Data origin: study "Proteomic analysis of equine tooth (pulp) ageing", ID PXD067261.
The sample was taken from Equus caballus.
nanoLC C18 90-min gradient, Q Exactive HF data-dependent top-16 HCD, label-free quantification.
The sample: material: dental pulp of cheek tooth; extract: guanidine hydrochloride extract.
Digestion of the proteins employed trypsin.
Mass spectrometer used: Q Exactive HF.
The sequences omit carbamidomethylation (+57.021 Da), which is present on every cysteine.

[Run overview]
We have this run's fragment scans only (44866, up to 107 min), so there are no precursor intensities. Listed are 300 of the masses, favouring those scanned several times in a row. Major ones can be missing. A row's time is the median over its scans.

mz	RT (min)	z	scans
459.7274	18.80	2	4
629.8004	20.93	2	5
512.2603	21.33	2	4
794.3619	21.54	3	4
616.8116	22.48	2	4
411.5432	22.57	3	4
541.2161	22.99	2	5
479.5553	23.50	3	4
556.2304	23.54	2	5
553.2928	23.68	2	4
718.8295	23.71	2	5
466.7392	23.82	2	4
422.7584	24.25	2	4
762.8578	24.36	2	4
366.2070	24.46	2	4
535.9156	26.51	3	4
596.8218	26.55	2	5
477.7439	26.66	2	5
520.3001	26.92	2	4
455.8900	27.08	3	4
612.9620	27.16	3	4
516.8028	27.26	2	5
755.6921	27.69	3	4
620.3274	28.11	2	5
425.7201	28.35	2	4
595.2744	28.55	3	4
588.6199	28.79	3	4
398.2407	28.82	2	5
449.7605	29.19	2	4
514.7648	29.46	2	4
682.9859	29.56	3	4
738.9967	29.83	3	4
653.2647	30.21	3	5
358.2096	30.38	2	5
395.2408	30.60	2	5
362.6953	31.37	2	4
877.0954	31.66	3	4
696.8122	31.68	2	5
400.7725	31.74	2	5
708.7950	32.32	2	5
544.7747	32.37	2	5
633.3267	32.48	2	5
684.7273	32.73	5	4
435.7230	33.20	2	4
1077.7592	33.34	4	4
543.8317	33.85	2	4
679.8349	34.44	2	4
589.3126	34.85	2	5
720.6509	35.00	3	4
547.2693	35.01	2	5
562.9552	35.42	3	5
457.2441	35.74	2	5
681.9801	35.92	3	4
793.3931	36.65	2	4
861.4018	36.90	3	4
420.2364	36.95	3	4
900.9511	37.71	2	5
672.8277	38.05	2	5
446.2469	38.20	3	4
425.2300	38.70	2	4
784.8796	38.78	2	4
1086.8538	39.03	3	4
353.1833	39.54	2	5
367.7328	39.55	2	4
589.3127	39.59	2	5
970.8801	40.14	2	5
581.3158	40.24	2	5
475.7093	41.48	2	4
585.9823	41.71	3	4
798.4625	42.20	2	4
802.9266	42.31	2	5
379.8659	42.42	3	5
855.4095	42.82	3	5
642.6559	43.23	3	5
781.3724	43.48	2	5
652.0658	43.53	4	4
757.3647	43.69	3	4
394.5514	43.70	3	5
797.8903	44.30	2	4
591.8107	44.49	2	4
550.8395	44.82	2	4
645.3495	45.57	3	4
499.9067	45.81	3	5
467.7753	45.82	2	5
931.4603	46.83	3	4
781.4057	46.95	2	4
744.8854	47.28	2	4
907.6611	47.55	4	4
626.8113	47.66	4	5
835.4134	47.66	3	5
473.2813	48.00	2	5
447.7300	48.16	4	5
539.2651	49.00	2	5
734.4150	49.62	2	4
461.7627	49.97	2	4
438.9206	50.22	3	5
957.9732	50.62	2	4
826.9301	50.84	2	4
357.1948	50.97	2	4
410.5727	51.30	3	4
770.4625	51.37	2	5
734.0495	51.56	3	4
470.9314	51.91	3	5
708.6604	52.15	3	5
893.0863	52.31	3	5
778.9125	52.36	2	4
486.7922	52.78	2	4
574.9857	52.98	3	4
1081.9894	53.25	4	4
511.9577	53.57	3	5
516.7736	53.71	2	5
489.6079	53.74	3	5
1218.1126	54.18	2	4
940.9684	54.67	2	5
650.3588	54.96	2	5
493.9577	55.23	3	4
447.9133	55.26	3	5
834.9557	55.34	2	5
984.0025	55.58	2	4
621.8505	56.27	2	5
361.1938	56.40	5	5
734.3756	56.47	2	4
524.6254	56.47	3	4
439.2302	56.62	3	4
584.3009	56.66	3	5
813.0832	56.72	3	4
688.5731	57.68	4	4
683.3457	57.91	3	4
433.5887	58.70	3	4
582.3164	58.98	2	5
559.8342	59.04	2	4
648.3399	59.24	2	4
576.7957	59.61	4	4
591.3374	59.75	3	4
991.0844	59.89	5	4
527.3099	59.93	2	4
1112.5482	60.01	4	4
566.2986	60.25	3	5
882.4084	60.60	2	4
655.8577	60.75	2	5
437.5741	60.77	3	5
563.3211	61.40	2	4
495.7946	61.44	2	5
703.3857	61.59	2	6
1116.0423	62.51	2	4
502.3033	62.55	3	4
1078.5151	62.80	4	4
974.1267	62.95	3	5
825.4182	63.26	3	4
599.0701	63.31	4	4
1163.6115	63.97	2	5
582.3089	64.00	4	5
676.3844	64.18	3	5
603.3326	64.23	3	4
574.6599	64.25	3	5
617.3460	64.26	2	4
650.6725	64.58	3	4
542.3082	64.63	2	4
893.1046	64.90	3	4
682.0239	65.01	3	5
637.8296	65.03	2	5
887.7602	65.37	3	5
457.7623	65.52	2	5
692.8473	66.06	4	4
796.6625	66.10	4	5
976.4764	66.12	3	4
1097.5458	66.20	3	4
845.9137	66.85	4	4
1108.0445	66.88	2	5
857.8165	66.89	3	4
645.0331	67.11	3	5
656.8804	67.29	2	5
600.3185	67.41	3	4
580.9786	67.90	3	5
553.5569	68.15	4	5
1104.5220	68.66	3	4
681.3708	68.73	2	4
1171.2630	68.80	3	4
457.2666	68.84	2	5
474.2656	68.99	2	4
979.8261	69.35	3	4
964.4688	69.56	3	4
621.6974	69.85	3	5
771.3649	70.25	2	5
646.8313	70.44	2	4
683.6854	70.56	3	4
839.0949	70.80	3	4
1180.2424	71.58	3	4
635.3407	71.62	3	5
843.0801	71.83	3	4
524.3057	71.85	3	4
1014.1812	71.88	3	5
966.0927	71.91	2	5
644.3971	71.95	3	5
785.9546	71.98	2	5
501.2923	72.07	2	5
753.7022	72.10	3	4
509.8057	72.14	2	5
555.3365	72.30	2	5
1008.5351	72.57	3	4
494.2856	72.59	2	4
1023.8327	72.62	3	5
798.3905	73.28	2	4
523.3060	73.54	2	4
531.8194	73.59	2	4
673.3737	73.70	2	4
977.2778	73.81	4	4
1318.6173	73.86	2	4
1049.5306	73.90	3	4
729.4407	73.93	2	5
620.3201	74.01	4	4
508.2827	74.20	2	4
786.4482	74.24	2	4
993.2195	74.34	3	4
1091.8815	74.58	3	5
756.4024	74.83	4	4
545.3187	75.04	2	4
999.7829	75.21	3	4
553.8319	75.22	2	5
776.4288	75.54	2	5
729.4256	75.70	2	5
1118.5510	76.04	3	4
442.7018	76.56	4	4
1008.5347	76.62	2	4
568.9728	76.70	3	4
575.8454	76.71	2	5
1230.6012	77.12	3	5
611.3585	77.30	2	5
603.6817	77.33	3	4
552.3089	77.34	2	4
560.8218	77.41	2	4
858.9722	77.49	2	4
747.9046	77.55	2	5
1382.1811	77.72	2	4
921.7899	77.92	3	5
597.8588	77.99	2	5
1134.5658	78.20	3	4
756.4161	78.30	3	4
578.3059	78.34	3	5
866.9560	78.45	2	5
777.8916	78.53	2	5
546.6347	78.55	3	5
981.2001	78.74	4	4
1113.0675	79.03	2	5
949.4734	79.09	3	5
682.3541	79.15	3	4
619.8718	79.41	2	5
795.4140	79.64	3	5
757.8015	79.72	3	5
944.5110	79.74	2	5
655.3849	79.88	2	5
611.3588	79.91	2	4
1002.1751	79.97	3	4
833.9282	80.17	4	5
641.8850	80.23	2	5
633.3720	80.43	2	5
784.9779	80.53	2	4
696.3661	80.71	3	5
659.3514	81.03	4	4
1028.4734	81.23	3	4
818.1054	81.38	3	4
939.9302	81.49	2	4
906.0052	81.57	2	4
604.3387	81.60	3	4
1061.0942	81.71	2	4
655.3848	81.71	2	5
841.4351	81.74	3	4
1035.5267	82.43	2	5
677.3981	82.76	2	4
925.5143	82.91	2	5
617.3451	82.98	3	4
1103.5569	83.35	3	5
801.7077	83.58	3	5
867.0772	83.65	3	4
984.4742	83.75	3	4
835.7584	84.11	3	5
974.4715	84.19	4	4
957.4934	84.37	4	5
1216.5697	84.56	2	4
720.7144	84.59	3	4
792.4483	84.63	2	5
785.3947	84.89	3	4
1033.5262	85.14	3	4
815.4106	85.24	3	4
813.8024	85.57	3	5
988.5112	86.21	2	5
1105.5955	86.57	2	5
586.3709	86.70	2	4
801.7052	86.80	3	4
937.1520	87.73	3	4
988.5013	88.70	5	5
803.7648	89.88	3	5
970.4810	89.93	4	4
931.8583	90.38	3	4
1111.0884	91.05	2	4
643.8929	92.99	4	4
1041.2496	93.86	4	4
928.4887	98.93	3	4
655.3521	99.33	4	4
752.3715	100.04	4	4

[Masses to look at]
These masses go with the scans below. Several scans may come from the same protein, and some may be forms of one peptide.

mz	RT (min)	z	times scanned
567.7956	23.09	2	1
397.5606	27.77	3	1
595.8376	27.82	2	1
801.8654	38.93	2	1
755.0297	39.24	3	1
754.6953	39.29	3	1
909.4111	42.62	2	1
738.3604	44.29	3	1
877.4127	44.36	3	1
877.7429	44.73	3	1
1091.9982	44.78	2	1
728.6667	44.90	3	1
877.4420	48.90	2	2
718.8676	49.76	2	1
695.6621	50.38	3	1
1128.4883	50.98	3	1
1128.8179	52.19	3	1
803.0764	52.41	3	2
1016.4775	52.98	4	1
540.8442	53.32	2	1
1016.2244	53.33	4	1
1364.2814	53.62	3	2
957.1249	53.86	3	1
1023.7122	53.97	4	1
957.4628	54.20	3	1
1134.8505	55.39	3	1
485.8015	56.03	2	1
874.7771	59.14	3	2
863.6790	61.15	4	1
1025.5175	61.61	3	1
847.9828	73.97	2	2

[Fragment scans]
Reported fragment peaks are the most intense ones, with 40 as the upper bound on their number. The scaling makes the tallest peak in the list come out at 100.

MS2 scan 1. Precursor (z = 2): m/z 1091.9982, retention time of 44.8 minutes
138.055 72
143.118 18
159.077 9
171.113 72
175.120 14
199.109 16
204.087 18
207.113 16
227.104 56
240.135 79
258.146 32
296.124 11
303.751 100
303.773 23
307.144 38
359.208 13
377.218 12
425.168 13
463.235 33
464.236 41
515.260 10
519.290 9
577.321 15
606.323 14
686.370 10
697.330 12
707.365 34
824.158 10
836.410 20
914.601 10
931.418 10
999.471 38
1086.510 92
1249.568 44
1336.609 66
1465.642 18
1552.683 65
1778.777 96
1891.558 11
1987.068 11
Plausible peptides:
1) VASFPESESYSYETSTATAR [firm, 99%]
Fragment ions:
138.055 72 ?
143.118 18 a2
159.077 9 internal-AS
171.113 72 b2
175.120 14 y1
199.109 16 internal-PE-CO
204.087 18 ?
207.113 16 ?
227.104 56 internal-PE
240.135 79 b3-H2O
258.146 32 b3
296.124 11 ?
303.751 100 ?
303.773 23 ?
307.144 38 ?
359.208 13 ?
377.218 12 ?
425.168 13 ?
463.235 33 ?
464.236 41 ?
515.260 10 ?
519.290 9 y5
577.321 15 ?
606.323 14 y6
686.370 10 ?
697.330 12 ?
707.365 34 y7
824.158 10 ?
836.410 20 y8
914.601 10 ?
931.418 10 ?
999.471 38 y9
1086.510 92 y10
1249.568 44 y11
1336.609 66 y12
1465.642 18 y13
1552.683 65 y14
1778.777 96 y16
1891.558 11 ?
1987.068 11 ?

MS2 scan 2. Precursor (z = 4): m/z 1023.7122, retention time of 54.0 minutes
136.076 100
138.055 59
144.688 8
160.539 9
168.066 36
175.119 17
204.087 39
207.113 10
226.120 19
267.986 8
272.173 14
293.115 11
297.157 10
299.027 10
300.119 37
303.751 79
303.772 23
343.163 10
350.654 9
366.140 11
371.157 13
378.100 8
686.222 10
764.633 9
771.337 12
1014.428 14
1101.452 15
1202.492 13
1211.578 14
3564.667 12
Plausible peptides:
1) SPDAPTYGYETAERIPGTPQASAYAYETSDQCYTAEK selected as M+3 [tentative, 60%]
Fragment ions:
136.076 100 immonium Y
138.055 59 ?
144.688 8 ?
160.539 9 ?
168.066 36 ?
175.119 17 ?
204.087 39 ?
207.113 10 ?
226.120 19 ?
267.986 8 ?
272.173 14 ?
293.115 11 ?
297.157 10 internal-PQA
299.027 10 ?
300.119 37 b3
303.751 79 ?
303.772 23 ?
343.163 10 a4
350.654 9 ?
366.140 11 ?
371.157 13 b4
378.100 8 ?
686.222 10 ?
764.633 9 ?
771.337 12 y6
1014.428 14 y8
1101.452 15 y9
1202.492 13 y10
1211.578 14 ?
3564.667 12 ?

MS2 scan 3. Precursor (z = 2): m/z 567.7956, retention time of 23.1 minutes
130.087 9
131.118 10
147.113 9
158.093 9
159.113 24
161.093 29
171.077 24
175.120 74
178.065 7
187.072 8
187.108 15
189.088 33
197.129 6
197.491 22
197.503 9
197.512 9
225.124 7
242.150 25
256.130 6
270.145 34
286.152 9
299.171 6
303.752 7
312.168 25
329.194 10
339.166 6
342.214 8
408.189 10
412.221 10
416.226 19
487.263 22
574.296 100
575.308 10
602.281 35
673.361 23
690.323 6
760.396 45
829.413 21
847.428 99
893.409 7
Plausible peptides:
1) TSVSSVSASPGR [firm, 99%]
Fragment ions:
130.087 9 ?
131.118 10 ?
147.113 9 ?
158.093 9 y1-NH3
159.113 24 internal-SV-CO
161.093 29 a2
171.077 24 b2-H2O
175.120 74 y1
178.065 7 ?
187.072 8 ?
187.108 15 internal-SV
189.088 33 b2
197.129 6 ?
197.491 22 ?
197.503 9 ?
197.512 9 ?
225.124 7 ?
242.150 25 ?
256.130 6 internal-ASP
270.145 34 b3-H2O
286.152 9 ?
299.171 6 ?
303.752 7 ?
312.168 25 y3-NH3
329.194 10 y3
339.166 6 ?
342.214 8 ?
408.189 10 ?
412.221 10 ?
416.226 19 y4
487.263 22 y5
574.296 100 y6
575.308 10 ?
602.281 35 ?
673.361 23 y7
690.323 6 ?
760.396 45 y8
829.413 21 y9-H2O
847.428 99 y9
893.409 7 ?

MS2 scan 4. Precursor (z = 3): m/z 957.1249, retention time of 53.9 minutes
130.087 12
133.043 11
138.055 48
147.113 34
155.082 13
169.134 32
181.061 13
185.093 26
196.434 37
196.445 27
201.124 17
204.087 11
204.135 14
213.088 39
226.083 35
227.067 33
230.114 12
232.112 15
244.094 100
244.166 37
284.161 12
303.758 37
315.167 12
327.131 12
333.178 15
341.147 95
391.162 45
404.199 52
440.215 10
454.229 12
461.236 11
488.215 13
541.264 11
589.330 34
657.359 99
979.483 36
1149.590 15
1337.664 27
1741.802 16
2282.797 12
Plausible peptides:
1) QDFPDQISPVSDTTSTGLFQDKQEGK selected as M+1 [good, 85%]
2) QDFPDQ(deam)ISPVSDTTSTGLFQDKQEGK [speculative, 5%]
Fragment ions for the leading candidate:
130.087 12 y1-NH3
133.043 11 ?
138.055 48 ?
147.113 34 y1
155.082 13 ?
169.134 32 ?
181.061 13 ?
185.093 26 ?
196.434 37 ?
196.445 27 ?
201.124 17 ?
204.087 11 ?
204.135 14 y2
213.088 39 ?
226.083 35 b2-H2O
227.067 33 b2-NH3
230.114 12 ?
232.112 15 ?
244.094 100 b2
244.166 37 ?
284.161 12 internal-SPV
303.758 37 ?
315.167 12 y3-H2O
327.131 12 ?
333.178 15 y3
341.147 95 internal-PDQ
391.162 45 b3
404.199 52 ?
440.215 10 ?
454.229 12 internal-PDQI
461.236 11 y4
488.215 13 b4
541.264 11 internal-PDQIS
589.330 34 y5
657.359 99 ?
979.483 36 y8
1149.590 15 y10
1337.664 27 y12
1741.802 16 ?
2282.797 12 ?

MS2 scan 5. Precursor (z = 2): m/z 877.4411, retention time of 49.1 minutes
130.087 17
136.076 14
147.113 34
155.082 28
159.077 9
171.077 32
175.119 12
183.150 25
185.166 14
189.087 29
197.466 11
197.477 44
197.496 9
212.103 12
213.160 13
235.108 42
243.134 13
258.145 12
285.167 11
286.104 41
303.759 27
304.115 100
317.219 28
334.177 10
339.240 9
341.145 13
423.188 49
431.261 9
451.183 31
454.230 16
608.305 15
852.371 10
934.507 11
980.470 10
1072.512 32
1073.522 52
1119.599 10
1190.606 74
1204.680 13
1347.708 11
Plausible peptides:
1) STDFIPIKEDFGQEK [firm, 99%]
Fragment ions:
130.087 17 y1-NH3
136.076 14 ?
147.113 34 y1
155.082 28 ?
159.077 9 ?
171.077 32 b2-H2O
175.119 12 ?
183.150 25 ?
185.166 14 ?
189.087 29 b2
197.466 11 ?
197.477 44 ?
197.496 9 ?
212.103 12 ?
213.160 13 ?
235.108 42 ?
243.134 13 ?
258.145 12 y2-H2O
285.167 11 ?
286.104 41 b3-H2O
303.759 27 ?
304.115 100 b3
317.219 28 ?
334.177 10 ?
339.240 9 internal-PIK
341.145 13 ?
423.188 49 a4
431.261 9 ?
451.183 31 b4
454.230 16 ?
608.305 15 y5
852.371 10 y7
934.507 11 ?
980.470 10 y8
1072.512 32 ?
1073.522 52 ?
1119.599 10 ?
1190.606 74 y10
1204.680 13 ?
1347.708 11 ?

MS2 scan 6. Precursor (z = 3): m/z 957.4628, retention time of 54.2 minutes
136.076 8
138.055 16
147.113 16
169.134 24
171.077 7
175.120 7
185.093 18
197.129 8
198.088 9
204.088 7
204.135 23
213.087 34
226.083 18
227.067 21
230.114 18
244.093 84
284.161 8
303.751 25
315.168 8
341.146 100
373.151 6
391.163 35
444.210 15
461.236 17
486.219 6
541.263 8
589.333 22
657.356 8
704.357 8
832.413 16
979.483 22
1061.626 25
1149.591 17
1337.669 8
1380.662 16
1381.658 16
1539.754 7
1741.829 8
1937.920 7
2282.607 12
Plausible peptides:
1) QDFPDQISPVSDTTSTGLFQDKQEGK selected as M+2 [firm, 98%]
Fragment ions:
136.076 8 ?
138.055 16 ?
147.113 16 y1
169.134 24 internal-PV-CO
171.077 7 ?
175.120 7 ?
185.093 18 internal-SP
197.129 8 internal-PV
198.088 9 ?
204.088 7 ?
204.135 23 y2
213.087 34 internal-PD
226.083 18 b2-H2O
227.067 21 b2-NH3
230.114 18 ?
244.093 84 b2
284.161 8 internal-SPV
303.751 25 ?
315.168 8 y3-H2O
341.146 100 internal-PDQ
373.151 6 b3-H2O
391.163 35 b3
444.210 15 y4-NH3
461.236 17 y4
486.219 6 ?
541.263 8 internal-PDQIS
589.333 22 y5
657.356 8 ?
704.357 8 y6
832.413 16 y7
979.483 22 y8
1061.626 25 ?
1149.591 17 y10
1337.669 8 y12
1380.662 16 ?
1381.658 16 ?
1539.754 7 y14
1741.829 8 y16
1937.920 7 ?
2282.607 12 ?

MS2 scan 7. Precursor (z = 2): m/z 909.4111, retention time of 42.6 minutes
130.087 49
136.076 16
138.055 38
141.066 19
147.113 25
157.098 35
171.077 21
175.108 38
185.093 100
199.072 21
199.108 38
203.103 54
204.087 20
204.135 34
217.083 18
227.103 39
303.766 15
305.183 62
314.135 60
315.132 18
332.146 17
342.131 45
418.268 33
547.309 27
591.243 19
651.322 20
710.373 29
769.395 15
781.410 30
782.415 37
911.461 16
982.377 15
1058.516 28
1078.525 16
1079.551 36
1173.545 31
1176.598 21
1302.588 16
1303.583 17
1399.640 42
Plausible peptides:
1) TTESPEDGGYAYEITGK [firm, 99%]
Fragment ions:
130.087 49 y1-NH3
136.076 16 immonium Y
138.055 38 ?
141.066 19 ?
147.113 25 y1
157.098 35 ?
171.077 21 ?
175.108 38 a2
185.093 100 b2-H2O
199.072 21 internal-ES-H2O
199.108 38 internal-PE-CO
203.103 54 b2
204.087 20 ?
204.135 34 y2
217.083 18 internal-ES
227.103 39 internal-PE
303.766 15 ?
305.183 62 y3
314.135 60 b3-H2O
315.132 18 ?
332.146 17 b3
342.131 45 internal-PED
418.268 33 y4
547.309 27 y5
591.243 19 ?
651.322 20 ?
710.373 29 y6
769.395 15 ?
781.410 30 y7
782.415 37 ?
911.461 16 ?
982.377 15 ?
1058.516 28 y10
1078.525 16 ?
1079.551 36 ?
1173.545 31 y11
1176.598 21 ?
1302.588 16 y12
1303.583 17 y12 isotope
1399.640 42 y13

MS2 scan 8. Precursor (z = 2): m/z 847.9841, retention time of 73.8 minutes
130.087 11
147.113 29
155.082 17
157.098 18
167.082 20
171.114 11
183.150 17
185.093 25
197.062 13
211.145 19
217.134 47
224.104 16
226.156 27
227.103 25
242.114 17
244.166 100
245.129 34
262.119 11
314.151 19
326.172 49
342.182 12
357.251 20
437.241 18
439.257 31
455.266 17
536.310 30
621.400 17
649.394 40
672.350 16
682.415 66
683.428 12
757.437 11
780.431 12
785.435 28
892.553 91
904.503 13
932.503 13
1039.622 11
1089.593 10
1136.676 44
Plausible peptides:
1) IGFGPSPFPLPEVLPK [firm, 99%]
Fragment ions:
130.087 11 y1-NH3
147.113 29 y1
155.082 17 ?
157.098 18 ?
167.082 20 ?
171.114 11 b2
183.150 17 ?
185.093 25 ?
197.062 13 ?
211.145 19 ?
217.134 47 ?
224.104 16 internal-GPS-H2O
226.156 27 y2-H2O
227.103 25 ?
242.114 17 internal-GPS
244.166 100 y2
245.129 34 ?
262.119 11 internal-GFG
314.151 19 ?
326.172 49 internal-PEV
342.182 12 internal-PFP
357.251 20 y3
437.241 18 internal-PLPE
439.257 31 internal-LPEV
455.266 17 internal-PFPL
536.310 30 internal-PLPEV
621.400 17 ?
649.394 40 internal-PLPEVL
672.350 16 ?
682.415 66 y6
683.428 12 ?
757.437 11 ?
780.431 12 ?
785.435 28 ?
892.553 91 y8
904.503 13 ?
932.503 13 ?
1039.622 11 y9
1089.593 10 ?
1136.676 44 y10

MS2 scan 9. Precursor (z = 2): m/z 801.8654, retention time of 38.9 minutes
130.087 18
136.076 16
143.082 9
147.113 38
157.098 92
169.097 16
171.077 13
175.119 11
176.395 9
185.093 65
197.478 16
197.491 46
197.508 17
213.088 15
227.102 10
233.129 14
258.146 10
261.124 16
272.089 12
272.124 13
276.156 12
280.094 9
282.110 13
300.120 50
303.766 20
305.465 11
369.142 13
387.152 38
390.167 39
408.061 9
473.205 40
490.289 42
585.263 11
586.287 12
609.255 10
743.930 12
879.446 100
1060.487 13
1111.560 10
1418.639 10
Plausible peptides:
1) SPSDSSYPYETIEK [firm, 99%]
Fragment ions:
130.087 18 y1-NH3
136.076 16 immonium Y
143.082 9 ?
147.113 38 y1
157.098 92 a2
169.097 16 ?
171.077 13 ?
175.119 11 ?
176.395 9 ?
185.093 65 b2
197.478 16 ?
197.491 46 ?
197.508 17 ?
213.088 15 ?
227.102 10 ?
233.129 14 internal-YP-CO
258.146 10 y2-H2O
261.124 16 internal-YP
272.089 12 ?
272.124 13 b3
276.156 12 y2
280.094 9 ?
282.110 13 internal-PSD-H2O
300.120 50 internal-PSD
303.766 20 ?
305.465 11 ?
369.142 13 b4-H2O
387.152 38 b4
390.167 39 internal-PYE
408.061 9 ?
473.205 40 ?
490.289 42 y4
585.263 11 ?
586.287 12 ?
609.255 10 ?
743.930 12 ?
879.446 100 y7
1060.487 13 ?
1111.560 10 ?
1418.639 10 y12

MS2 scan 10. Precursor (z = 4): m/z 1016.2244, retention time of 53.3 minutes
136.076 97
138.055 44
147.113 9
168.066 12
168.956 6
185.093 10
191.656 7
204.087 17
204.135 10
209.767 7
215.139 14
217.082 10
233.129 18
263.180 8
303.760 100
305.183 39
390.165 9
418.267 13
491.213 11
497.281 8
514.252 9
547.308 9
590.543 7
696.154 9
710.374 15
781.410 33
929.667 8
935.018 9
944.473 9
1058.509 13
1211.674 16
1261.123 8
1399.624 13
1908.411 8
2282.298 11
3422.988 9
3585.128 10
Plausible peptides:
1) TDITTKSPSDSSYPYETIEKTTESPEDGGYAYEITGK selected as M+1 [good, 90%]
Fragment ions:
136.076 97 immonium Y
138.055 44 ?
147.113 9 y1
168.066 12 ?
168.956 6 ?
185.093 10 internal-SP
191.656 7 ?
204.087 17 ?
204.135 10 y2
209.767 7 ?
215.139 14 internal-IT
217.082 10 b2
233.129 18 ?
263.180 8 ?
303.760 100 ?
305.183 39 y3
390.165 9 internal-PYE
418.267 13 y4
491.213 11 internal-PYET
497.281 8 ?
514.252 9 b5-H2O
547.308 9 y5
590.543 7 ?
696.154 9 ?
710.374 15 y6
781.410 33 y7
929.667 8 ?
935.018 9 ?
944.473 9 y8
1058.509 13 y10
1211.674 16 ?
1261.123 8 ?
1399.624 13 y13
1908.411 8 ?
2282.298 11 ?
3422.988 9 ?
3585.128 10 ?

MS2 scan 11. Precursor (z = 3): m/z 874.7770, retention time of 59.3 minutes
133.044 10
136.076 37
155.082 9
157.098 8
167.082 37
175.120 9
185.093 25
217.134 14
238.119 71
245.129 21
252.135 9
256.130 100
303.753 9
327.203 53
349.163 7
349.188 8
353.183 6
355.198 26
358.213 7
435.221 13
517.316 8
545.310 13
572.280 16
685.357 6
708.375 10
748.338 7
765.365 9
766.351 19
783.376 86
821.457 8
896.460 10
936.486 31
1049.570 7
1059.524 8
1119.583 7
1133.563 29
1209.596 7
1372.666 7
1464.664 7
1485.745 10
Plausible peptides:
1) PSAVPPGPPVYLDLCYIPNHSNSK [good, 90%]
Fragment ions:
133.044 10 immonium C(cam)
136.076 37 immonium Y
155.082 9 internal-PG
157.098 8 a2
167.082 37 b2-H2O
175.120 9 ?
185.093 25 b2
217.134 14 ?
238.119 71 b3-H2O
245.129 21 ?
252.135 9 internal-PPG
256.130 100 b3
303.753 9 ?
327.203 53 a4
349.163 7 internal-PNH
349.188 8 internal-PPGP
353.183 6 ?
355.198 26 b4
358.213 7 ?
435.221 13 y4
517.316 8 ?
545.310 13 internal-PPGPPV
572.280 16 y5
685.357 6 internal-PPVYLD
708.375 10 ?
748.338 7 ?
765.365 9 y7-H2O
766.351 19 y7-NH3
783.376 86 y7
821.457 8 ?
896.460 10 y8
936.486 31 ?
1049.570 7 ?
1059.524 8 y9
1119.583 7 ?
1133.563 29 ?
1209.596 7 ?
1372.666 7 ?
1464.664 7 ?
1485.745 10 ?

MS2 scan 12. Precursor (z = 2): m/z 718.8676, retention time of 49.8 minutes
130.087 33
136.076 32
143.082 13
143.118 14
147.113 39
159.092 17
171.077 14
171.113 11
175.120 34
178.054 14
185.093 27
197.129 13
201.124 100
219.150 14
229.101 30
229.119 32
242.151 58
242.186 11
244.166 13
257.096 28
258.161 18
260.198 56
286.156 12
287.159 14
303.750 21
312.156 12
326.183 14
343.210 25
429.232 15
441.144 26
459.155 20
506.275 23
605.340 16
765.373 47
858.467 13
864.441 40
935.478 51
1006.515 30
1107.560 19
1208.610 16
Plausible peptides:
1) DITTAAVCVYPAR [firm, 99%]
Fragment ions:
130.087 33 ?
136.076 32 immonium Y
143.082 13 internal-AA
143.118 14 internal-AV-CO
147.113 39 ?
159.092 17 ?
171.077 14 ?
171.113 11 internal-AV
175.120 34 y1
178.054 14 ?
185.093 27 ?
197.129 13 ?
201.124 100 a2
219.150 14 ?
229.101 30 ?
229.119 32 b2
242.151 58 internal-AAV
242.186 11 ?
244.166 13 ?
257.096 28 ?
258.161 18 ?
260.198 56 ?
286.156 12 ?
287.159 14 ?
303.750 21 ?
312.156 12 b3-H2O
326.183 14 y3-NH3
343.210 25 y3
429.232 15 ?
441.144 26 ?
459.155 20 ?
506.275 23 y4
605.340 16 y5
765.373 47 y6
858.467 13 ?
864.441 40 y7
935.478 51 y8
1006.515 30 y9
1107.560 19 y10
1208.610 16 y11

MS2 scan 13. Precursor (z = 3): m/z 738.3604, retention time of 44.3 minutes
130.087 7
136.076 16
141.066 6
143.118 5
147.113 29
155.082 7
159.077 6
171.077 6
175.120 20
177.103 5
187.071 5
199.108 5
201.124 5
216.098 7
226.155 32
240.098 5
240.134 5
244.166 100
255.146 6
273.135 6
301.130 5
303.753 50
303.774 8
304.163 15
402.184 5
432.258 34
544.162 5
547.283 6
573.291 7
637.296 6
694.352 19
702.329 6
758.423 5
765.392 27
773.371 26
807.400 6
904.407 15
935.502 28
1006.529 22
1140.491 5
Plausible peptides:
1) KTDDIEAMSSQAGLAFDERK selected as M+1 [firm, 99%]
Fragment ions:
130.087 7 y1-NH3
136.076 16 ?
141.066 6 ?
143.118 5 ?
147.113 29 y1
155.082 7 ?
159.077 6 ?
171.077 6 ?
175.120 20 ?
177.103 5 ?
187.071 5 ?
199.108 5 ?
201.124 5 ?
216.098 7 ?
226.155 32 ?
240.098 5 ?
240.134 5 ?
244.166 100 ?
255.146 6 ?
273.135 6 ?
301.130 5 ?
303.753 50 ?
303.774 8 ?
304.163 15 ?
402.184 5 ?
432.258 34 y3
544.162 5 ?
547.283 6 y4
573.291 7 b5
637.296 6 ?
694.352 19 y5
702.329 6 b6
758.423 5 ?
765.392 27 y6
773.371 26 b7
807.400 6 ?
904.407 15 b8
935.502 28 y8
1006.529 22 y9
1140.491 5 ?

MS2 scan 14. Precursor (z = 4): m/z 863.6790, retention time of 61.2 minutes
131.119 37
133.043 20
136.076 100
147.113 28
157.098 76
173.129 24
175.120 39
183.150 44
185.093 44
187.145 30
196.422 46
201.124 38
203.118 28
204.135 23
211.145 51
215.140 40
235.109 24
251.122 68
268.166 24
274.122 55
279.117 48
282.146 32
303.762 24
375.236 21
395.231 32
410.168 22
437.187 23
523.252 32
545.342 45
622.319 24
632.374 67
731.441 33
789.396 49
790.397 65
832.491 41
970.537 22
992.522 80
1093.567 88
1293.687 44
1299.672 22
Plausible peptides:
1) SPPLIGSESAYDSFLSADDKAPVRGPESPFEGK selected as M+1 [tentative, 60%]
Fragment ions:
131.119 37 ?
133.043 20 ?
136.076 100 immonium Y
147.113 28 y1
157.098 76 a2
173.129 24 ?
175.120 39 ?
183.150 44 ?
185.093 44 b2
187.145 30 ?
196.422 46 ?
201.124 38 ?
203.118 28 ?
204.135 23 y2
211.145 51 ?
215.140 40 ?
235.109 24 ?
251.122 68 ?
268.166 24 internal-APV
274.122 55 ?
279.117 48 ?
282.146 32 b3
303.762 24 ?
375.236 21 ?
395.231 32 b4
410.168 22 ?
437.187 23 ?
523.252 32 ?
545.342 45 ?
622.319 24 ?
632.374 67 ?
731.441 33 ?
789.396 49 ?
790.397 65 ?
832.491 41 ?
970.537 22 ?
992.522 80 ?
1093.567 88 ?
1293.687 44 ?
1299.672 22 y12

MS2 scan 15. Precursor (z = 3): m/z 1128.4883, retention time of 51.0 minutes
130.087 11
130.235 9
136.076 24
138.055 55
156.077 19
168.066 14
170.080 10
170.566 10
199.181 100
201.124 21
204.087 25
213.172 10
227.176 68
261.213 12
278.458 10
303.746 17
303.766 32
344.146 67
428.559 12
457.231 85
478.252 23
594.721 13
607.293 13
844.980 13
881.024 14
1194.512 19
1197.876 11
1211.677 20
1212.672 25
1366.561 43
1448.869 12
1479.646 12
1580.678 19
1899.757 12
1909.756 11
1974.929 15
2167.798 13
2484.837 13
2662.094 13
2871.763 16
Plausible peptides:
1) LLDDISNGYDDSENGGHTLGDSSYSYETTEK selected as M+1 [fair, 65%]
2) LLDDISN(deam)GYDDSENGGHTLGDSSYSYETTEK [speculative, 15%]
3) LLDDISNGYDDSEN(deam)GGHTLGDSSYSYETTEK [speculative, 10%]
Fragment ions for the leading candidate:
130.087 11 y1-NH3
130.235 9 ?
136.076 24 immonium Y
138.055 55 ?
156.077 19 ?
168.066 14 ?
170.080 10 ?
170.566 10 ?
199.181 100 a2
201.124 21 internal-IS
204.087 25 ?
213.172 10 ?
227.176 68 b2
261.213 12 ?
278.458 10 ?
303.746 17 ?
303.766 32 ?
344.146 67 internal-LDD
428.559 12 ?
457.231 85 b4
478.252 23 y4
594.721 13 ?
607.293 13 y5
844.980 13 ?
881.024 14 ?
1194.512 19 y10
1197.876 11 ?
1211.677 20 ?
1212.672 25 ?
1366.561 43 y12
1448.869 12 ?
1479.646 12 y13
1580.678 19 y14
1899.757 12 ?
1909.756 11 ?
1974.929 15 ?
2167.798 13 ?
2484.837 13 ?
2662.094 13 ?
2871.763 16 ?

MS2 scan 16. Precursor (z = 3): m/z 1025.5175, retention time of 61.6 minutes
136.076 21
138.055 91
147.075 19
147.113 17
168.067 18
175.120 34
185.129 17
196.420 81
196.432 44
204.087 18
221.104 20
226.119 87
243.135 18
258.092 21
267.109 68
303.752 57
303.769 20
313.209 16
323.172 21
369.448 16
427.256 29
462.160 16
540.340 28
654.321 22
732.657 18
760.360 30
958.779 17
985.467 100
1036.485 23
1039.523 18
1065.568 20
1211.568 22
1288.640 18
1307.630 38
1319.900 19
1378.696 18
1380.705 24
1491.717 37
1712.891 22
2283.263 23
Plausible peptides:
1) ALELLLATSSPQPCTPSPPGAPQGPTEGSGR selected as M+1 [good, 90%]
Fragment ions:
136.076 21 ?
138.055 91 ?
147.075 19 ?
147.113 17 ?
168.067 18 ?
175.120 34 y1
185.129 17 b2
196.420 81 ?
196.432 44 ?
204.087 18 ?
221.104 20 ?
226.119 87 internal-PGA
243.135 18 ?
258.092 21 ?
267.109 68 ?
303.752 57 ?
303.769 20 ?
313.209 16 ?
323.172 21 internal-PQP
369.448 16 ?
427.256 29 b4
462.160 16 ?
540.340 28 b5
654.321 22 y14++
732.657 18 ?
760.360 30 y8
958.779 17 ?
985.467 100 y10
1036.485 23 ?
1039.523 18 ?
1065.568 20 ?
1211.568 22 ?
1288.640 18 ?
1307.630 38 y14
1319.900 19 ?
1378.696 18 ?
1380.705 24 ?
1491.717 37 y16
1712.891 22 ?
2283.263 23 ?

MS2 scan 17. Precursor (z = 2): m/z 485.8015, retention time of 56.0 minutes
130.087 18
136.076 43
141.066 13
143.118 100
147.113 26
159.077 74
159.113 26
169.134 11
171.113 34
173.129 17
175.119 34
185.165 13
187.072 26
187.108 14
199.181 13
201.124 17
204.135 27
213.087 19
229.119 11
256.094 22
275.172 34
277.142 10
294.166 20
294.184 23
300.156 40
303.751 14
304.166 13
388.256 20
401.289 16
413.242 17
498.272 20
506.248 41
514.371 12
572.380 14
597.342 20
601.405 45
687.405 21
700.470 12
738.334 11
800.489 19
Plausible peptides:
1) AVLDALLAGK [firm, 99%]
Fragment ions:
130.087 18 y1-NH3
136.076 43 ?
141.066 13 ?
143.118 100 a2
147.113 26 y1
159.077 74 ?
159.113 26 ?
169.134 11 ?
171.113 34 b2
173.129 17 ?
175.119 34 ?
185.165 13 ?
187.072 26 ?
187.108 14 y2-NH3
199.181 13 ?
201.124 17 ?
204.135 27 y2
213.087 19 ?
229.119 11 ?
256.094 22 ?
275.172 34 y3
277.142 10 ?
294.166 20 ?
294.184 23 ?
300.156 40 internal-LDA
303.751 14 ?
304.166 13 ?
388.256 20 y4
401.289 16 ?
413.242 17 internal-LDAL
498.272 20 ?
506.248 41 ?
514.371 12 ?
572.380 14 y6
597.342 20 ?
601.405 45 ?
687.405 21 y7
700.470 12 ?
738.334 11 ?
800.489 19 y8
Probably co-isolated: RHPDYSVSLLLR, charge 3, m/z 485.94; its peaks: 175.119 [y1] | 294.166 [b2] | 401.289 [y3] | 506.248 [b4] | 514.371 [y4] | 601.405 [y5] | 700.470 [y6]

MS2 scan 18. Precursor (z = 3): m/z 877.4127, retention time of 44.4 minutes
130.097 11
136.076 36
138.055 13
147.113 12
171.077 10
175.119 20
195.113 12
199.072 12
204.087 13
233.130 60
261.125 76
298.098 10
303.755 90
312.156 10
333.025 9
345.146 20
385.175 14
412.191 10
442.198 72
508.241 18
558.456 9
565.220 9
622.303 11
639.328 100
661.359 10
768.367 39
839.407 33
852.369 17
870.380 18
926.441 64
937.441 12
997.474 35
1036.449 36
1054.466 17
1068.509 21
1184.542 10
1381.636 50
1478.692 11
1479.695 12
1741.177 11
Plausible peptides:
1) ESIAACHTPSPPPTDAASAEPYGFR selected as M+1 [firm, 99%]
Fragment ions:
130.097 11 ?
136.076 36 immonium Y
138.055 13 ?
147.113 12 ?
171.077 10 ?
175.119 20 y1
195.113 12 internal-PP
199.072 12 b2-H2O
204.087 13 ?
233.130 60 internal-PY-CO
261.125 76 internal-PY
298.098 10 internal-CH
303.755 90 ?
312.156 10 b3-H2O
333.025 9 ?
345.146 20 ?
385.175 14 b7++
412.191 10 ?
442.198 72 ?
508.241 18 internal-PPPTD
558.456 9 ?
565.220 9 ?
622.303 11 y5-NH3
639.328 100 y5
661.359 10 ?
768.367 39 y6
839.407 33 y7
852.369 17 b8-H2O
870.380 18 b8
926.441 64 y8
937.441 12 ?
997.474 35 y9
1036.449 36 b10-H2O
1054.466 17 b10
1068.509 21 y10
1184.542 10 ?
1381.636 50 y13
1478.692 11 y14
1479.695 12 y14 isotope
1741.177 11 ?

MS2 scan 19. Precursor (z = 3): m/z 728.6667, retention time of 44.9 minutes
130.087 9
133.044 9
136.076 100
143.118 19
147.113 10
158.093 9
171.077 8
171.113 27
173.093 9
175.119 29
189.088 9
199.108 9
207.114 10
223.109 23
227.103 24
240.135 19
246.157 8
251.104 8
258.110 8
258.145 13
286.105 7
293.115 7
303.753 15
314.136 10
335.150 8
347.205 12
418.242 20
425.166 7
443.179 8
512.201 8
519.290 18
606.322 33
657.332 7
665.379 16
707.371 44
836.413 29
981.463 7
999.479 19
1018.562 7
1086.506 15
Plausible peptides:
1) VASFPESESYSYETSTATAR selected as M+1 [firm, 99%]
Fragment ions:
130.087 9 ?
133.044 9 ?
136.076 100 immonium Y
143.118 19 a2
147.113 10 ?
158.093 9 y1-NH3
171.077 8 internal-TS-H2O
171.113 27 b2
173.093 9 internal-TA
175.119 29 y1
189.088 9 internal-TS
199.108 9 internal-PE-CO
207.114 10 ?
223.109 23 internal-SY-CO
227.103 24 internal-PE
240.135 19 b3-H2O
246.157 8 y2
251.104 8 internal-SY
258.110 8 ?
258.145 13 b3
286.105 7 ?
293.115 7 internal-YE
303.753 15 ?
314.136 10 internal-PES
335.150 8 ?
347.205 12 y3
418.242 20 y4
425.166 7 ?
443.179 8 internal-PESE
512.201 8 ?
519.290 18 y5
606.322 33 y6
657.332 7 ?
665.379 16 ?
707.371 44 y7
836.413 29 y8
981.463 7 y9-H2O
999.479 19 y9
1018.562 7 ?
1086.506 15 y10

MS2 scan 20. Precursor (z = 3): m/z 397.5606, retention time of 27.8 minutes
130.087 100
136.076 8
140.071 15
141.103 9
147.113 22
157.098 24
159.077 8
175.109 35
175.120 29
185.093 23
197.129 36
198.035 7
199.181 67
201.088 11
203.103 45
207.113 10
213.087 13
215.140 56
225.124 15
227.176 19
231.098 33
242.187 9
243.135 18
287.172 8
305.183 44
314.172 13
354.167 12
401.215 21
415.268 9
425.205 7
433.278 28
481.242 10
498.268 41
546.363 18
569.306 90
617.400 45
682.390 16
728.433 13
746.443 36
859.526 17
Plausible peptides:
1) TTELEALKGTK [firm, 99%]
Fragment ions:
130.087 100 y1-NH3
136.076 8 ?
140.071 15 ?
141.103 9 ?
147.113 22 y1
157.098 24 ?
159.077 8 internal-GT
175.109 35 a2
175.120 29 ?
185.093 23 b2-H2O
197.129 36 ?
198.035 7 ?
199.181 67 ?
201.088 11 internal-EA
203.103 45 b2
207.113 10 ?
213.087 13 internal-TE-H2O
215.140 56 internal-EL-CO
225.124 15 internal-EL-H2O
227.176 19 ?
231.098 33 internal-TE
242.187 9 internal-LK
243.135 18 internal-EL
287.172 8 y3-H2O
305.183 44 y3
314.172 13 internal-LEA
354.167 12 ?
401.215 21 ?
415.268 9 y4-H2O
425.205 7 ?
433.278 28 y4
481.242 10 ?
498.268 41 ?
546.363 18 y5
569.306 90 ?
617.400 45 y6
682.390 16 ?
728.433 13 y7-H2O
746.443 36 y7
859.526 17 y8
Probably co-isolated: IIAPPER, charge 2, m/z 398.24; its peaks: 175.120 [y1] | 227.176 [b2] | 401.215 [y3] | 498.268 [y4] | 569.306 [y5] | 682.390 [y6]

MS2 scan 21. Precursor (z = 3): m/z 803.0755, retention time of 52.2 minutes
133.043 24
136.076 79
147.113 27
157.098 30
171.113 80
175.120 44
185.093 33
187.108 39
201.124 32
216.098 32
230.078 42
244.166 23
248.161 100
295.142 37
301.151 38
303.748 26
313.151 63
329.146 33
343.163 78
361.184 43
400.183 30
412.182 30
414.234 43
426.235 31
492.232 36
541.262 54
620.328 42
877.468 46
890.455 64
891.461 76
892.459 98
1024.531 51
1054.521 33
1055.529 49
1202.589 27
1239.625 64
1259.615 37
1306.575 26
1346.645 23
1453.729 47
Plausible peptides:
1) LGGDVSPSQIDVSQFGSLKEDTK [firm, 99%]
Fragment ions:
133.043 24 ?
136.076 79 ?
147.113 27 y1
157.098 30 ?
171.113 80 b2
175.120 44 ?
185.093 33 ?
187.108 39 ?
201.124 32 ?
216.098 32 ?
230.078 42 internal-GGD
244.166 23 ?
248.161 100 y2
295.142 37 internal-PSQ-H2O
301.151 38 ?
303.748 26 ?
313.151 63 internal-PSQ
329.146 33 internal-GGDV
343.163 78 b4
361.184 43 ?
400.183 30 internal-SPSQ
412.182 30 ?
414.234 43 ?
426.235 31 internal-PSQI
492.232 36 y4
541.262 54 internal-PSQID
620.328 42 y5
877.468 46 y8
890.455 64 ?
891.461 76 y16++
892.459 98 ?
1024.531 51 y9
1054.521 33 ?
1055.529 49 ?
1202.589 27 ?
1239.625 64 y11
1259.615 37 ?
1306.575 26 ?
1346.645 23 ?
1453.729 47 y13

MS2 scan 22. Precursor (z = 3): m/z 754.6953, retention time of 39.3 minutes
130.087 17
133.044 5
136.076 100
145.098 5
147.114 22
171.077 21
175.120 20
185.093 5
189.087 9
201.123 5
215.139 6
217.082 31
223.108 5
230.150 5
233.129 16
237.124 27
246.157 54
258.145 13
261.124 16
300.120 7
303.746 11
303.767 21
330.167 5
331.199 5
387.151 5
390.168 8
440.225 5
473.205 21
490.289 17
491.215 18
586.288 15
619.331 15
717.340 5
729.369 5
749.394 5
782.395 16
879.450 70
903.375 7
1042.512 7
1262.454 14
Against scan 9, this peptide measures about 659.35 Da heavier. Shared peaks include that scan's y1, y4 and y7.
Plausible peptides:
1) TDITTKSPSDSSYPYETIEK [good, 90%]
Fragment ions:
130.087 17 y1-NH3
133.044 5 ?
136.076 100 immonium Y
145.098 5 ?
147.114 22 y1
171.077 21 ?
175.120 20 ?
185.093 5 internal-SP
189.087 9 a2
201.123 5 ?
215.139 6 internal-IT
217.082 31 b2
223.108 5 ?
230.150 5 internal-TK
233.129 16 internal-YP-CO
237.124 27 ?
246.157 54 ?
258.145 13 y2-H2O
261.124 16 internal-YP
300.120 7 internal-PSD
303.746 11 ?
303.767 21 ?
330.167 5 b3
331.199 5 internal-TTK
387.151 5 internal-SPSD
390.168 8 internal-PYE
440.225 5 y7++
473.205 21 ?
490.289 17 y4
491.215 18 internal-PYET
586.288 15 ?
619.331 15 y5
717.340 5 ?
729.369 5 ?
749.394 5 ?
782.395 16 y6
879.450 70 y7
903.375 7 ?
1042.512 7 y8
1262.454 14 ?

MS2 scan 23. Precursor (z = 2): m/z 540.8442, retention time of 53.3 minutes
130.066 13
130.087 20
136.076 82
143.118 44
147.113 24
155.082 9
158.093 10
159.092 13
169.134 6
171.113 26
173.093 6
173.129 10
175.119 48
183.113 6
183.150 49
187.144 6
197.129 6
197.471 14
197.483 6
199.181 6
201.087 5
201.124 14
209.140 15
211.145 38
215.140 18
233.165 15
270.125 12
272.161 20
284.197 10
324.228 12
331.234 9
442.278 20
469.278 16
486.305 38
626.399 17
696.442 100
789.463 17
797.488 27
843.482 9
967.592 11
Plausible peptides:
1) LGITPLPLTR [firm, 99%]
Fragment ions:
130.066 13 ?
130.087 20 ?
136.076 82 ?
143.118 44 a2
147.113 24 ?
155.082 9 ?
158.093 10 y1-NH3
159.092 13 ?
169.134 6 ?
171.113 26 b2
173.093 6 ?
173.129 10 ?
175.119 48 y1
183.113 6 ?
183.150 49 internal-PL-CO
187.144 6 internal-IT-CO
197.129 6 internal-IT-H2O
197.471 14 ?
197.483 6 ?
199.181 6 ?
201.087 5 ?
201.124 14 ?
209.140 15 ?
211.145 38 internal-PL
215.140 18 internal-IT
233.165 15 ?
270.125 12 ?
272.161 20 internal-GIT
284.197 10 b3
324.228 12 internal-LPL
331.234 9 ?
442.278 20 ?
469.278 16 y4-NH3
486.305 38 y4
626.399 17 ?
696.442 100 y6
789.463 17 ?
797.488 27 y7
843.482 9 ?
967.592 11 y9

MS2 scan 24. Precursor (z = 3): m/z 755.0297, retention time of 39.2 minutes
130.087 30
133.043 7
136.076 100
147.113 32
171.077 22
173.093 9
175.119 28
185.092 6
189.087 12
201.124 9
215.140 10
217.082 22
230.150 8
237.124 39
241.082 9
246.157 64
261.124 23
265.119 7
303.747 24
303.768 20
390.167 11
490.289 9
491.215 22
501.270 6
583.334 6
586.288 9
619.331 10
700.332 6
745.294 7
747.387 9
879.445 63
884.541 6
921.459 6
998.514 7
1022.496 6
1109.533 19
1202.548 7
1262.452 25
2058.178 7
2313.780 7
Plausible peptides:
1) TDITTKSPSDSSYPYETIEK selected as M+1 [good, 90%]
Fragment ions:
130.087 30 y1-NH3
133.043 7 ?
136.076 100 immonium Y
147.113 32 y1
171.077 22 ?
173.093 9 ?
175.119 28 ?
185.092 6 internal-SP
189.087 12 a2
201.124 9 ?
215.140 10 internal-IT
217.082 22 b2
230.150 8 internal-TK
237.124 39 ?
241.082 9 ?
246.157 64 ?
261.124 23 internal-YP
265.119 7 ?
303.747 24 ?
303.768 20 ?
390.167 11 internal-PYE
490.289 9 y4
491.215 22 internal-PYET
501.270 6 ?
583.334 6 ?
586.288 9 ?
619.331 10 y5
700.332 6 ?
745.294 7 ?
747.387 9 b7
879.445 63 y7
884.541 6 ?
921.459 6 ?
998.514 7 ?
1022.496 6 ?
1109.533 19 ?
1202.548 7 b12-H2O
1262.452 25 ?
2058.178 7 ?
2313.780 7 ?

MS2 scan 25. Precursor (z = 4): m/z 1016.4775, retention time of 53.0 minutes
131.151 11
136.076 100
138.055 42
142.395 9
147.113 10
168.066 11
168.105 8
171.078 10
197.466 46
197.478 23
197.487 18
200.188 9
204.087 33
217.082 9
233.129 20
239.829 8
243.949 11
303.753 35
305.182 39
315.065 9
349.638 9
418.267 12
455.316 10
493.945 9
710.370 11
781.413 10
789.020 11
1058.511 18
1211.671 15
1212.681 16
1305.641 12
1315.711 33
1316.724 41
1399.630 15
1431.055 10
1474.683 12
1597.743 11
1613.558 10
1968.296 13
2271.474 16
Plausible peptides:
1) TDITTKSPSDSSYPYETIEKTTESPEDGGYAYEITGK selected as M+2 [tentative, 60%]
Fragment ions:
131.151 11 ?
136.076 100 immonium Y
138.055 42 ?
142.395 9 ?
147.113 10 y1
168.066 11 ?
168.105 8 ?
171.078 10 ?
197.466 46 ?
197.478 23 ?
197.487 18 ?
200.188 9 ?
204.087 33 ?
217.082 9 b2
233.129 20 ?
239.829 8 ?
243.949 11 ?
303.753 35 ?
305.182 39 y3
315.065 9 ?
349.638 9 ?
418.267 12 y4
455.316 10 ?
493.945 9 ?
710.370 11 y6
781.413 10 y7
789.020 11 ?
1058.511 18 y10
1211.671 15 ?
1212.681 16 ?
1305.641 12 ?
1315.711 33 ?
1316.724 41 ?
1399.630 15 y13
1431.055 10 ?
1474.683 12 ?
1597.743 11 ?
1613.558 10 ?
1968.296 13 ?
2271.474 16 ?

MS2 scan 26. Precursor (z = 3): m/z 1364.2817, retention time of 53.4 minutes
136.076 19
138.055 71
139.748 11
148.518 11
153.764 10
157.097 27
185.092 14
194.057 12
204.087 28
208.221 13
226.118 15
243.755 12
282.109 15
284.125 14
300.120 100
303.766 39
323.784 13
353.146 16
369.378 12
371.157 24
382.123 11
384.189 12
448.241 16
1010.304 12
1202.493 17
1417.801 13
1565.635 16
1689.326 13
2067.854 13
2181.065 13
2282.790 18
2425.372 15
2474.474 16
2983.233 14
Plausible peptides:
1) SPDAPTYGYETAERIPGTPQASAYAYETSDQCYTAEK selected as M+2 [tentative, 60%]
Fragment ions:
136.076 19 immonium Y
138.055 71 ?
139.748 11 ?
148.518 11 ?
153.764 10 ?
157.097 27 a2
185.092 14 b2
194.057 12 ?
204.087 28 ?
208.221 13 ?
226.118 15 internal-PQ
243.755 12 ?
282.109 15 b3-H2O
284.125 14 internal-PDA
300.120 100 b3
303.766 39 ?
323.784 13 ?
353.146 16 b4-H2O
369.378 12 ?
371.157 24 b4
382.123 11 ?
384.189 12 internal-GTPQ
448.241 16 y4
1010.304 12 ?
1202.493 17 y10
1417.801 13 ?
1565.635 16 y13
1689.326 13 ?
2067.854 13 y18-H2O
2181.065 13 ?
2282.790 18 ?
2425.372 15 ?
2474.474 16 ?
2983.233 14 ?

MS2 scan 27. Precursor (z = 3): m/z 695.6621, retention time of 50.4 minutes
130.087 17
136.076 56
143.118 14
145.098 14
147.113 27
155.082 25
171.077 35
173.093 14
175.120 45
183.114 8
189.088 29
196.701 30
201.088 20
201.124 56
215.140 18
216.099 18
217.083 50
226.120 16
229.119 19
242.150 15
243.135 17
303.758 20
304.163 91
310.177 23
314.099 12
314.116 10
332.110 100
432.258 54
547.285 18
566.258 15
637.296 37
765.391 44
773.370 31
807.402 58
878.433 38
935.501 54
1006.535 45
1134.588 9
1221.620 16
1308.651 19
Plausible peptides:
1) TDDIEAMSSQAGLAFDERK selected as M+1 [firm, 99%]
Fragment ions:
130.087 17 y1-NH3
136.076 56 ?
143.118 14 ?
145.098 14 ?
147.113 27 y1
155.082 25 ?
171.077 35 ?
173.093 14 ?
175.120 45 ?
183.114 8 ?
189.088 29 a2
196.701 30 ?
201.088 20 ?
201.124 56 ?
215.140 18 ?
216.099 18 ?
217.083 50 b2
226.120 16 ?
229.119 19 ?
242.150 15 internal-AGL
243.135 17 ?
303.758 20 ?
304.163 91 ?
310.177 23 ?
314.099 12 b3-H2O
314.116 10 ?
332.110 100 b3
432.258 54 y3
547.285 18 y4
566.258 15 ?
637.296 37 ?
765.391 44 y6
773.370 31 ?
807.402 58 ?
878.433 38 ?
935.501 54 y8
1006.535 45 y9
1134.588 9 y10
1221.620 16 y11
1308.651 19 y12

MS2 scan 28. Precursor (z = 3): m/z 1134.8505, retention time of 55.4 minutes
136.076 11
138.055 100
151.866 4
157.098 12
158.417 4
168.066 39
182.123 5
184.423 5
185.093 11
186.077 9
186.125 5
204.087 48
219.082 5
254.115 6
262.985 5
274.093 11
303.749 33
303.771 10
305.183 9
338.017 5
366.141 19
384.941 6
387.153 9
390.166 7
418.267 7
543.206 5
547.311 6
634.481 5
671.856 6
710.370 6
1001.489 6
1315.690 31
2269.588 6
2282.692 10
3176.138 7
Plausible peptides:
1) SPSDSSYPYETIEKTTESPEDGGYAYEITGK selected as M+1 [tentative, 60%]
Fragment ions:
136.076 11 immonium Y
138.055 100 ?
151.866 4 ?
157.098 12 a2
158.417 4 ?
168.066 39 ?
182.123 5 ?
184.423 5 ?
185.093 11 b2
186.077 9 ?
186.125 5 y2-H2O
204.087 48 ?
219.082 5 ?
254.115 6 b3-H2O
262.985 5 ?
274.093 11 ?
303.749 33 ?
303.771 10 ?
305.183 9 y3
338.017 5 ?
366.141 19 ?
384.941 6 ?
387.153 9 b4
390.166 7 ?
418.267 7 y4
543.206 5 b6-H2O
547.311 6 y5
634.481 5 ?
671.856 6 ?
710.370 6 y6
1001.489 6 y9
1315.690 31 ?
2269.588 6 ?
2282.692 10 ?
3176.138 7 ?

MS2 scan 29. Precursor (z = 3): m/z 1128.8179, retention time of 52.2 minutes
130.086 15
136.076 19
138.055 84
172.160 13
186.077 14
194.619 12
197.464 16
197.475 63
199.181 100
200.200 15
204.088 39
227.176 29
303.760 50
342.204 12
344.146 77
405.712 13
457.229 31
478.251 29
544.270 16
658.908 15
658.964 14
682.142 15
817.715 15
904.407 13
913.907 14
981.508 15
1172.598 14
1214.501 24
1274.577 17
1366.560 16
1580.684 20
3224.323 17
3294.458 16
Plausible peptides:
1) LLDDISN(deam)GYDDSENGGHTLGDSSYSYETTEK selected as M+1 [speculative, 30%]
2) LLDDISNGYDDSEN(deam)GGHTLGDSSYSYETTEK selected as M+1 [speculative, 25%]
Fragment ions for the leading candidate:
130.086 15 y1-NH3
136.076 19 immonium Y
138.055 84 ?
172.160 13 ?
186.077 14 ?
194.619 12 ?
197.464 16 ?
197.475 63 ?
199.181 100 a2
200.200 15 ?
204.088 39 ?
227.176 29 b2
303.760 50 ?
342.204 12 b3
344.146 77 internal-LDD
405.712 13 ?
457.229 31 b4
478.251 29 y4
544.270 16 ?
658.908 15 ?
658.964 14 ?
682.142 15 ?
817.715 15 ?
904.407 13 ?
913.907 14 ?
981.508 15 ?
1172.598 14 ?
1214.501 24 ?
1274.577 17 ?
1366.560 16 y12
1580.684 20 y14
3224.323 17 ?
3294.458 16 ?

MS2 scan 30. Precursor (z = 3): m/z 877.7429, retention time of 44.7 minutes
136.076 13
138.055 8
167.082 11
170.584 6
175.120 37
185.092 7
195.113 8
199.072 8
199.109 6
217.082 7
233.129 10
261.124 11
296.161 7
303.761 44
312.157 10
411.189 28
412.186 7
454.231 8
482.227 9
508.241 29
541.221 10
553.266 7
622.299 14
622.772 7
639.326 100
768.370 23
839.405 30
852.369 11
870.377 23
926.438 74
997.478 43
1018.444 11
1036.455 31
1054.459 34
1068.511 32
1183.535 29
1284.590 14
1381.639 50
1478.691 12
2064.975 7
Plausible peptides:
1) ESIAACHTPSPPPTDAASAEPYGFR selected as M+2 [firm, 99%]
Fragment ions:
136.076 13 immonium Y
138.055 8 ?
167.082 11 internal-PS-H2O
170.584 6 ?
175.120 37 y1
185.092 7 internal-PS
195.113 8 internal-PP
199.072 8 b2-H2O
199.109 6 internal-TP
217.082 7 b2
233.129 10 internal-PY-CO
261.124 11 internal-PY
296.161 7 internal-PPT
303.761 44 ?
312.157 10 b3-H2O
411.189 28 internal-PPTD
412.186 7 ?
454.231 8 b5-H2O
482.227 9 internal-PPTDA
508.241 29 internal-PPPTD
541.221 10 ?
553.266 7 internal-PPTDAA
622.299 14 y5-NH3
622.772 7 ?
639.326 100 y5
768.370 23 y6
839.405 30 y7
852.369 11 b8-H2O
870.377 23 b8
926.438 74 y8
997.478 43 y9
1018.444 11 ?
1036.455 31 b10-H2O
1054.459 34 b10
1068.511 32 y10
1183.535 29 y11
1284.590 14 y12
1381.639 50 y13
1478.691 12 y14
2064.975 7 ?

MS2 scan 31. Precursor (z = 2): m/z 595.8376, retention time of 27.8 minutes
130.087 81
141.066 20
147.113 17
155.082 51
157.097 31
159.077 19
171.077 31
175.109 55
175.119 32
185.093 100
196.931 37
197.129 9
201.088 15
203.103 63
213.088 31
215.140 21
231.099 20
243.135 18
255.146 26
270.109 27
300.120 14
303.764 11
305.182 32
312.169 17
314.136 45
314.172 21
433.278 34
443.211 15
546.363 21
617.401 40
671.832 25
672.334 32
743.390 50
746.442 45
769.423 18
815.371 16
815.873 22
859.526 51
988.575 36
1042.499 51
Same neutral mass as scan 20, in a different charge state and at about the same time. Recurring here: scan 20's b2, y1, y3, y4, y5, y6, y7 and y8.
Plausible peptides:
1) TTELEALKGTK [firm, 99%]
Fragment ions:
130.087 81 y1-NH3
141.066 20 internal-GT-H2O
147.113 17 y1
155.082 51 ?
157.097 31 ?
159.077 19 internal-GT
171.077 31 ?
175.109 55 a2
175.119 32 ?
185.093 100 b2-H2O
196.931 37 ?
197.129 9 ?
201.088 15 internal-EA
203.103 63 b2
213.088 31 internal-TE-H2O
215.140 21 internal-EL-CO
231.099 20 internal-TE
243.135 18 internal-EL
255.146 26 ?
270.109 27 ?
300.120 14 ?
303.764 11 ?
305.182 32 y3
312.169 17 ?
314.136 45 b3-H2O
314.172 21 internal-LEA
433.278 34 y4
443.211 15 ?
546.363 21 y5
617.401 40 y6
671.832 25 ?
672.334 32 ?
743.390 50 ?
746.442 45 y7
769.423 18 ?
815.371 16 ?
815.873 22 ?
859.526 51 y8
988.575 36 y9
1042.499 51 ?

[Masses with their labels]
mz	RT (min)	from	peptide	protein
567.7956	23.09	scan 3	TSVSSVSASPGR	NEFH
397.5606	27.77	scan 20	TTELEALKGTK	NEFH
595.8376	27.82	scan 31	TTELEALKGTK	NEFH
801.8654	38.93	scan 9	SPSDSSYPYETIEK	MAP1B
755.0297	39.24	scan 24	TDITTKSPSDSSYPYETIEK selected as M+1	MAP1B
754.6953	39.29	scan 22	TDITTKSPSDSSYPYETIEK	MAP1B
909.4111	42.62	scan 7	TTESPEDGGYAYEITGK	MAP1B
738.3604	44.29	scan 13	KTDDIEAMSSQAGLAFDERK selected as M+1	MAP1B
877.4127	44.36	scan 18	ESIAACHTPSPPPTDAASAEPYGFR selected as M+1	MAP1B
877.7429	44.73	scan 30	ESIAACHTPSPPPTDAASAEPYGFR selected as M+2	MAP1B
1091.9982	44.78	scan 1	VASFPESESYSYETSTATAR	MAP1B
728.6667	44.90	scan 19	VASFPESESYSYETSTATAR selected as M+1	MAP1B
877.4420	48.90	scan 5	STDFIPIKEDFGQEK	MAP1B
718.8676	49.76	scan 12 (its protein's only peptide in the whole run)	DITTAAVCVYPAR	DERA (rests on one peptide)
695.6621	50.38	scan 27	TDDIEAMSSQAGLAFDERK selected as M+1	MAP1B
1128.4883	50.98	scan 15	LLDDISNGYDDSENGGHTLGDSSYSYETTEK selected as M+1 (uncertain)	MAP1B
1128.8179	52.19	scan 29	LLDDISN(deam)GYDDSENGGHTLGDSSYSYETTEK selected as M+1 (only a guess)	MAP1B, if the peptide is right
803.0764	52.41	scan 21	LGGDVSPSQIDVSQFGSLKEDTK	MAP1B
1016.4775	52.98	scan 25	TDITTKSPSDSSYPYETIEKTTESPEDGGYAYEITGK selected as M+2 (uncertain)	MAP1B, if the peptide is right
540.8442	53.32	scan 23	LGITPLPLTR	MAP1S
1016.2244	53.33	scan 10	TDITTKSPSDSSYPYETIEKTTESPEDGGYAYEITGK selected as M+1	MAP1B
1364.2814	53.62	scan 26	SPDAPTYGYETAERIPGTPQASAYAYETSDQCYTAEK selected as M+2 (uncertain)	MAP1B, if the peptide is right
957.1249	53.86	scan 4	QDFPDQISPVSDTTSTGLFQDKQEGK selected as M+1	MAP1B
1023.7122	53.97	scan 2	SPDAPTYGYETAERIPGTPQASAYAYETSDQCYTAEK selected as M+3 (uncertain)	MAP1B, if the peptide is right
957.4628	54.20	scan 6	QDFPDQISPVSDTTSTGLFQDKQEGK selected as M+2	MAP1B
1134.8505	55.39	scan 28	SPSDSSYPYETIEKTTESPEDGGYAYEITGK selected as M+1 (uncertain)	MAP1B, if the peptide is right
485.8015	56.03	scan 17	AVLDALLAGK	MAP1S
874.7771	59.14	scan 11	PSAVPPGPPVYLDLCYIPNHSNSK	MAP1B
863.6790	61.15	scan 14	SPPLIGSESAYDSFLSADDKAPVRGPESPFEGK selected as M+1 (uncertain)	MAP1B, if the peptide is right
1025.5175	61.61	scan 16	ALELLLATSSPQPCTPSPPGAPQGPTEGSGR selected as M+1	MAP1S
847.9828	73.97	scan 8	IGFGPSPFPLPEVLPK	NEFH

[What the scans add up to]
- Scans 1, 4, 5, 6, 7, 9, 10, 11, 13, 15, 18, 19, 21, 22, 24, 27 and 30: 13 peptides of Microtubule associated protein 1B (MAP1B, A0A9L0TGU3). These scans cover residues 1393-1476, 1767-1791, 1867-1903, 1941-1991 and 2305-2328 of its 2426 residues. Scans 2, 14, 25, 26, 28 and 29 may belong here too.
- Scans 3, 8, 20 and 31: 3 peptides of Neurofilament heavy polypeptide (NEFH, A0A9L0T7X1). These scans cover residues 53-64, 329-339 and 413-428 of its 1075 residues.
- Scans 16, 17 and 23: 3 peptides of Microtubule associated protein 1S (MAP1S, F7CBN7). These scans cover residues 363-372, 625-655 and 989-998 of its 1057 residues.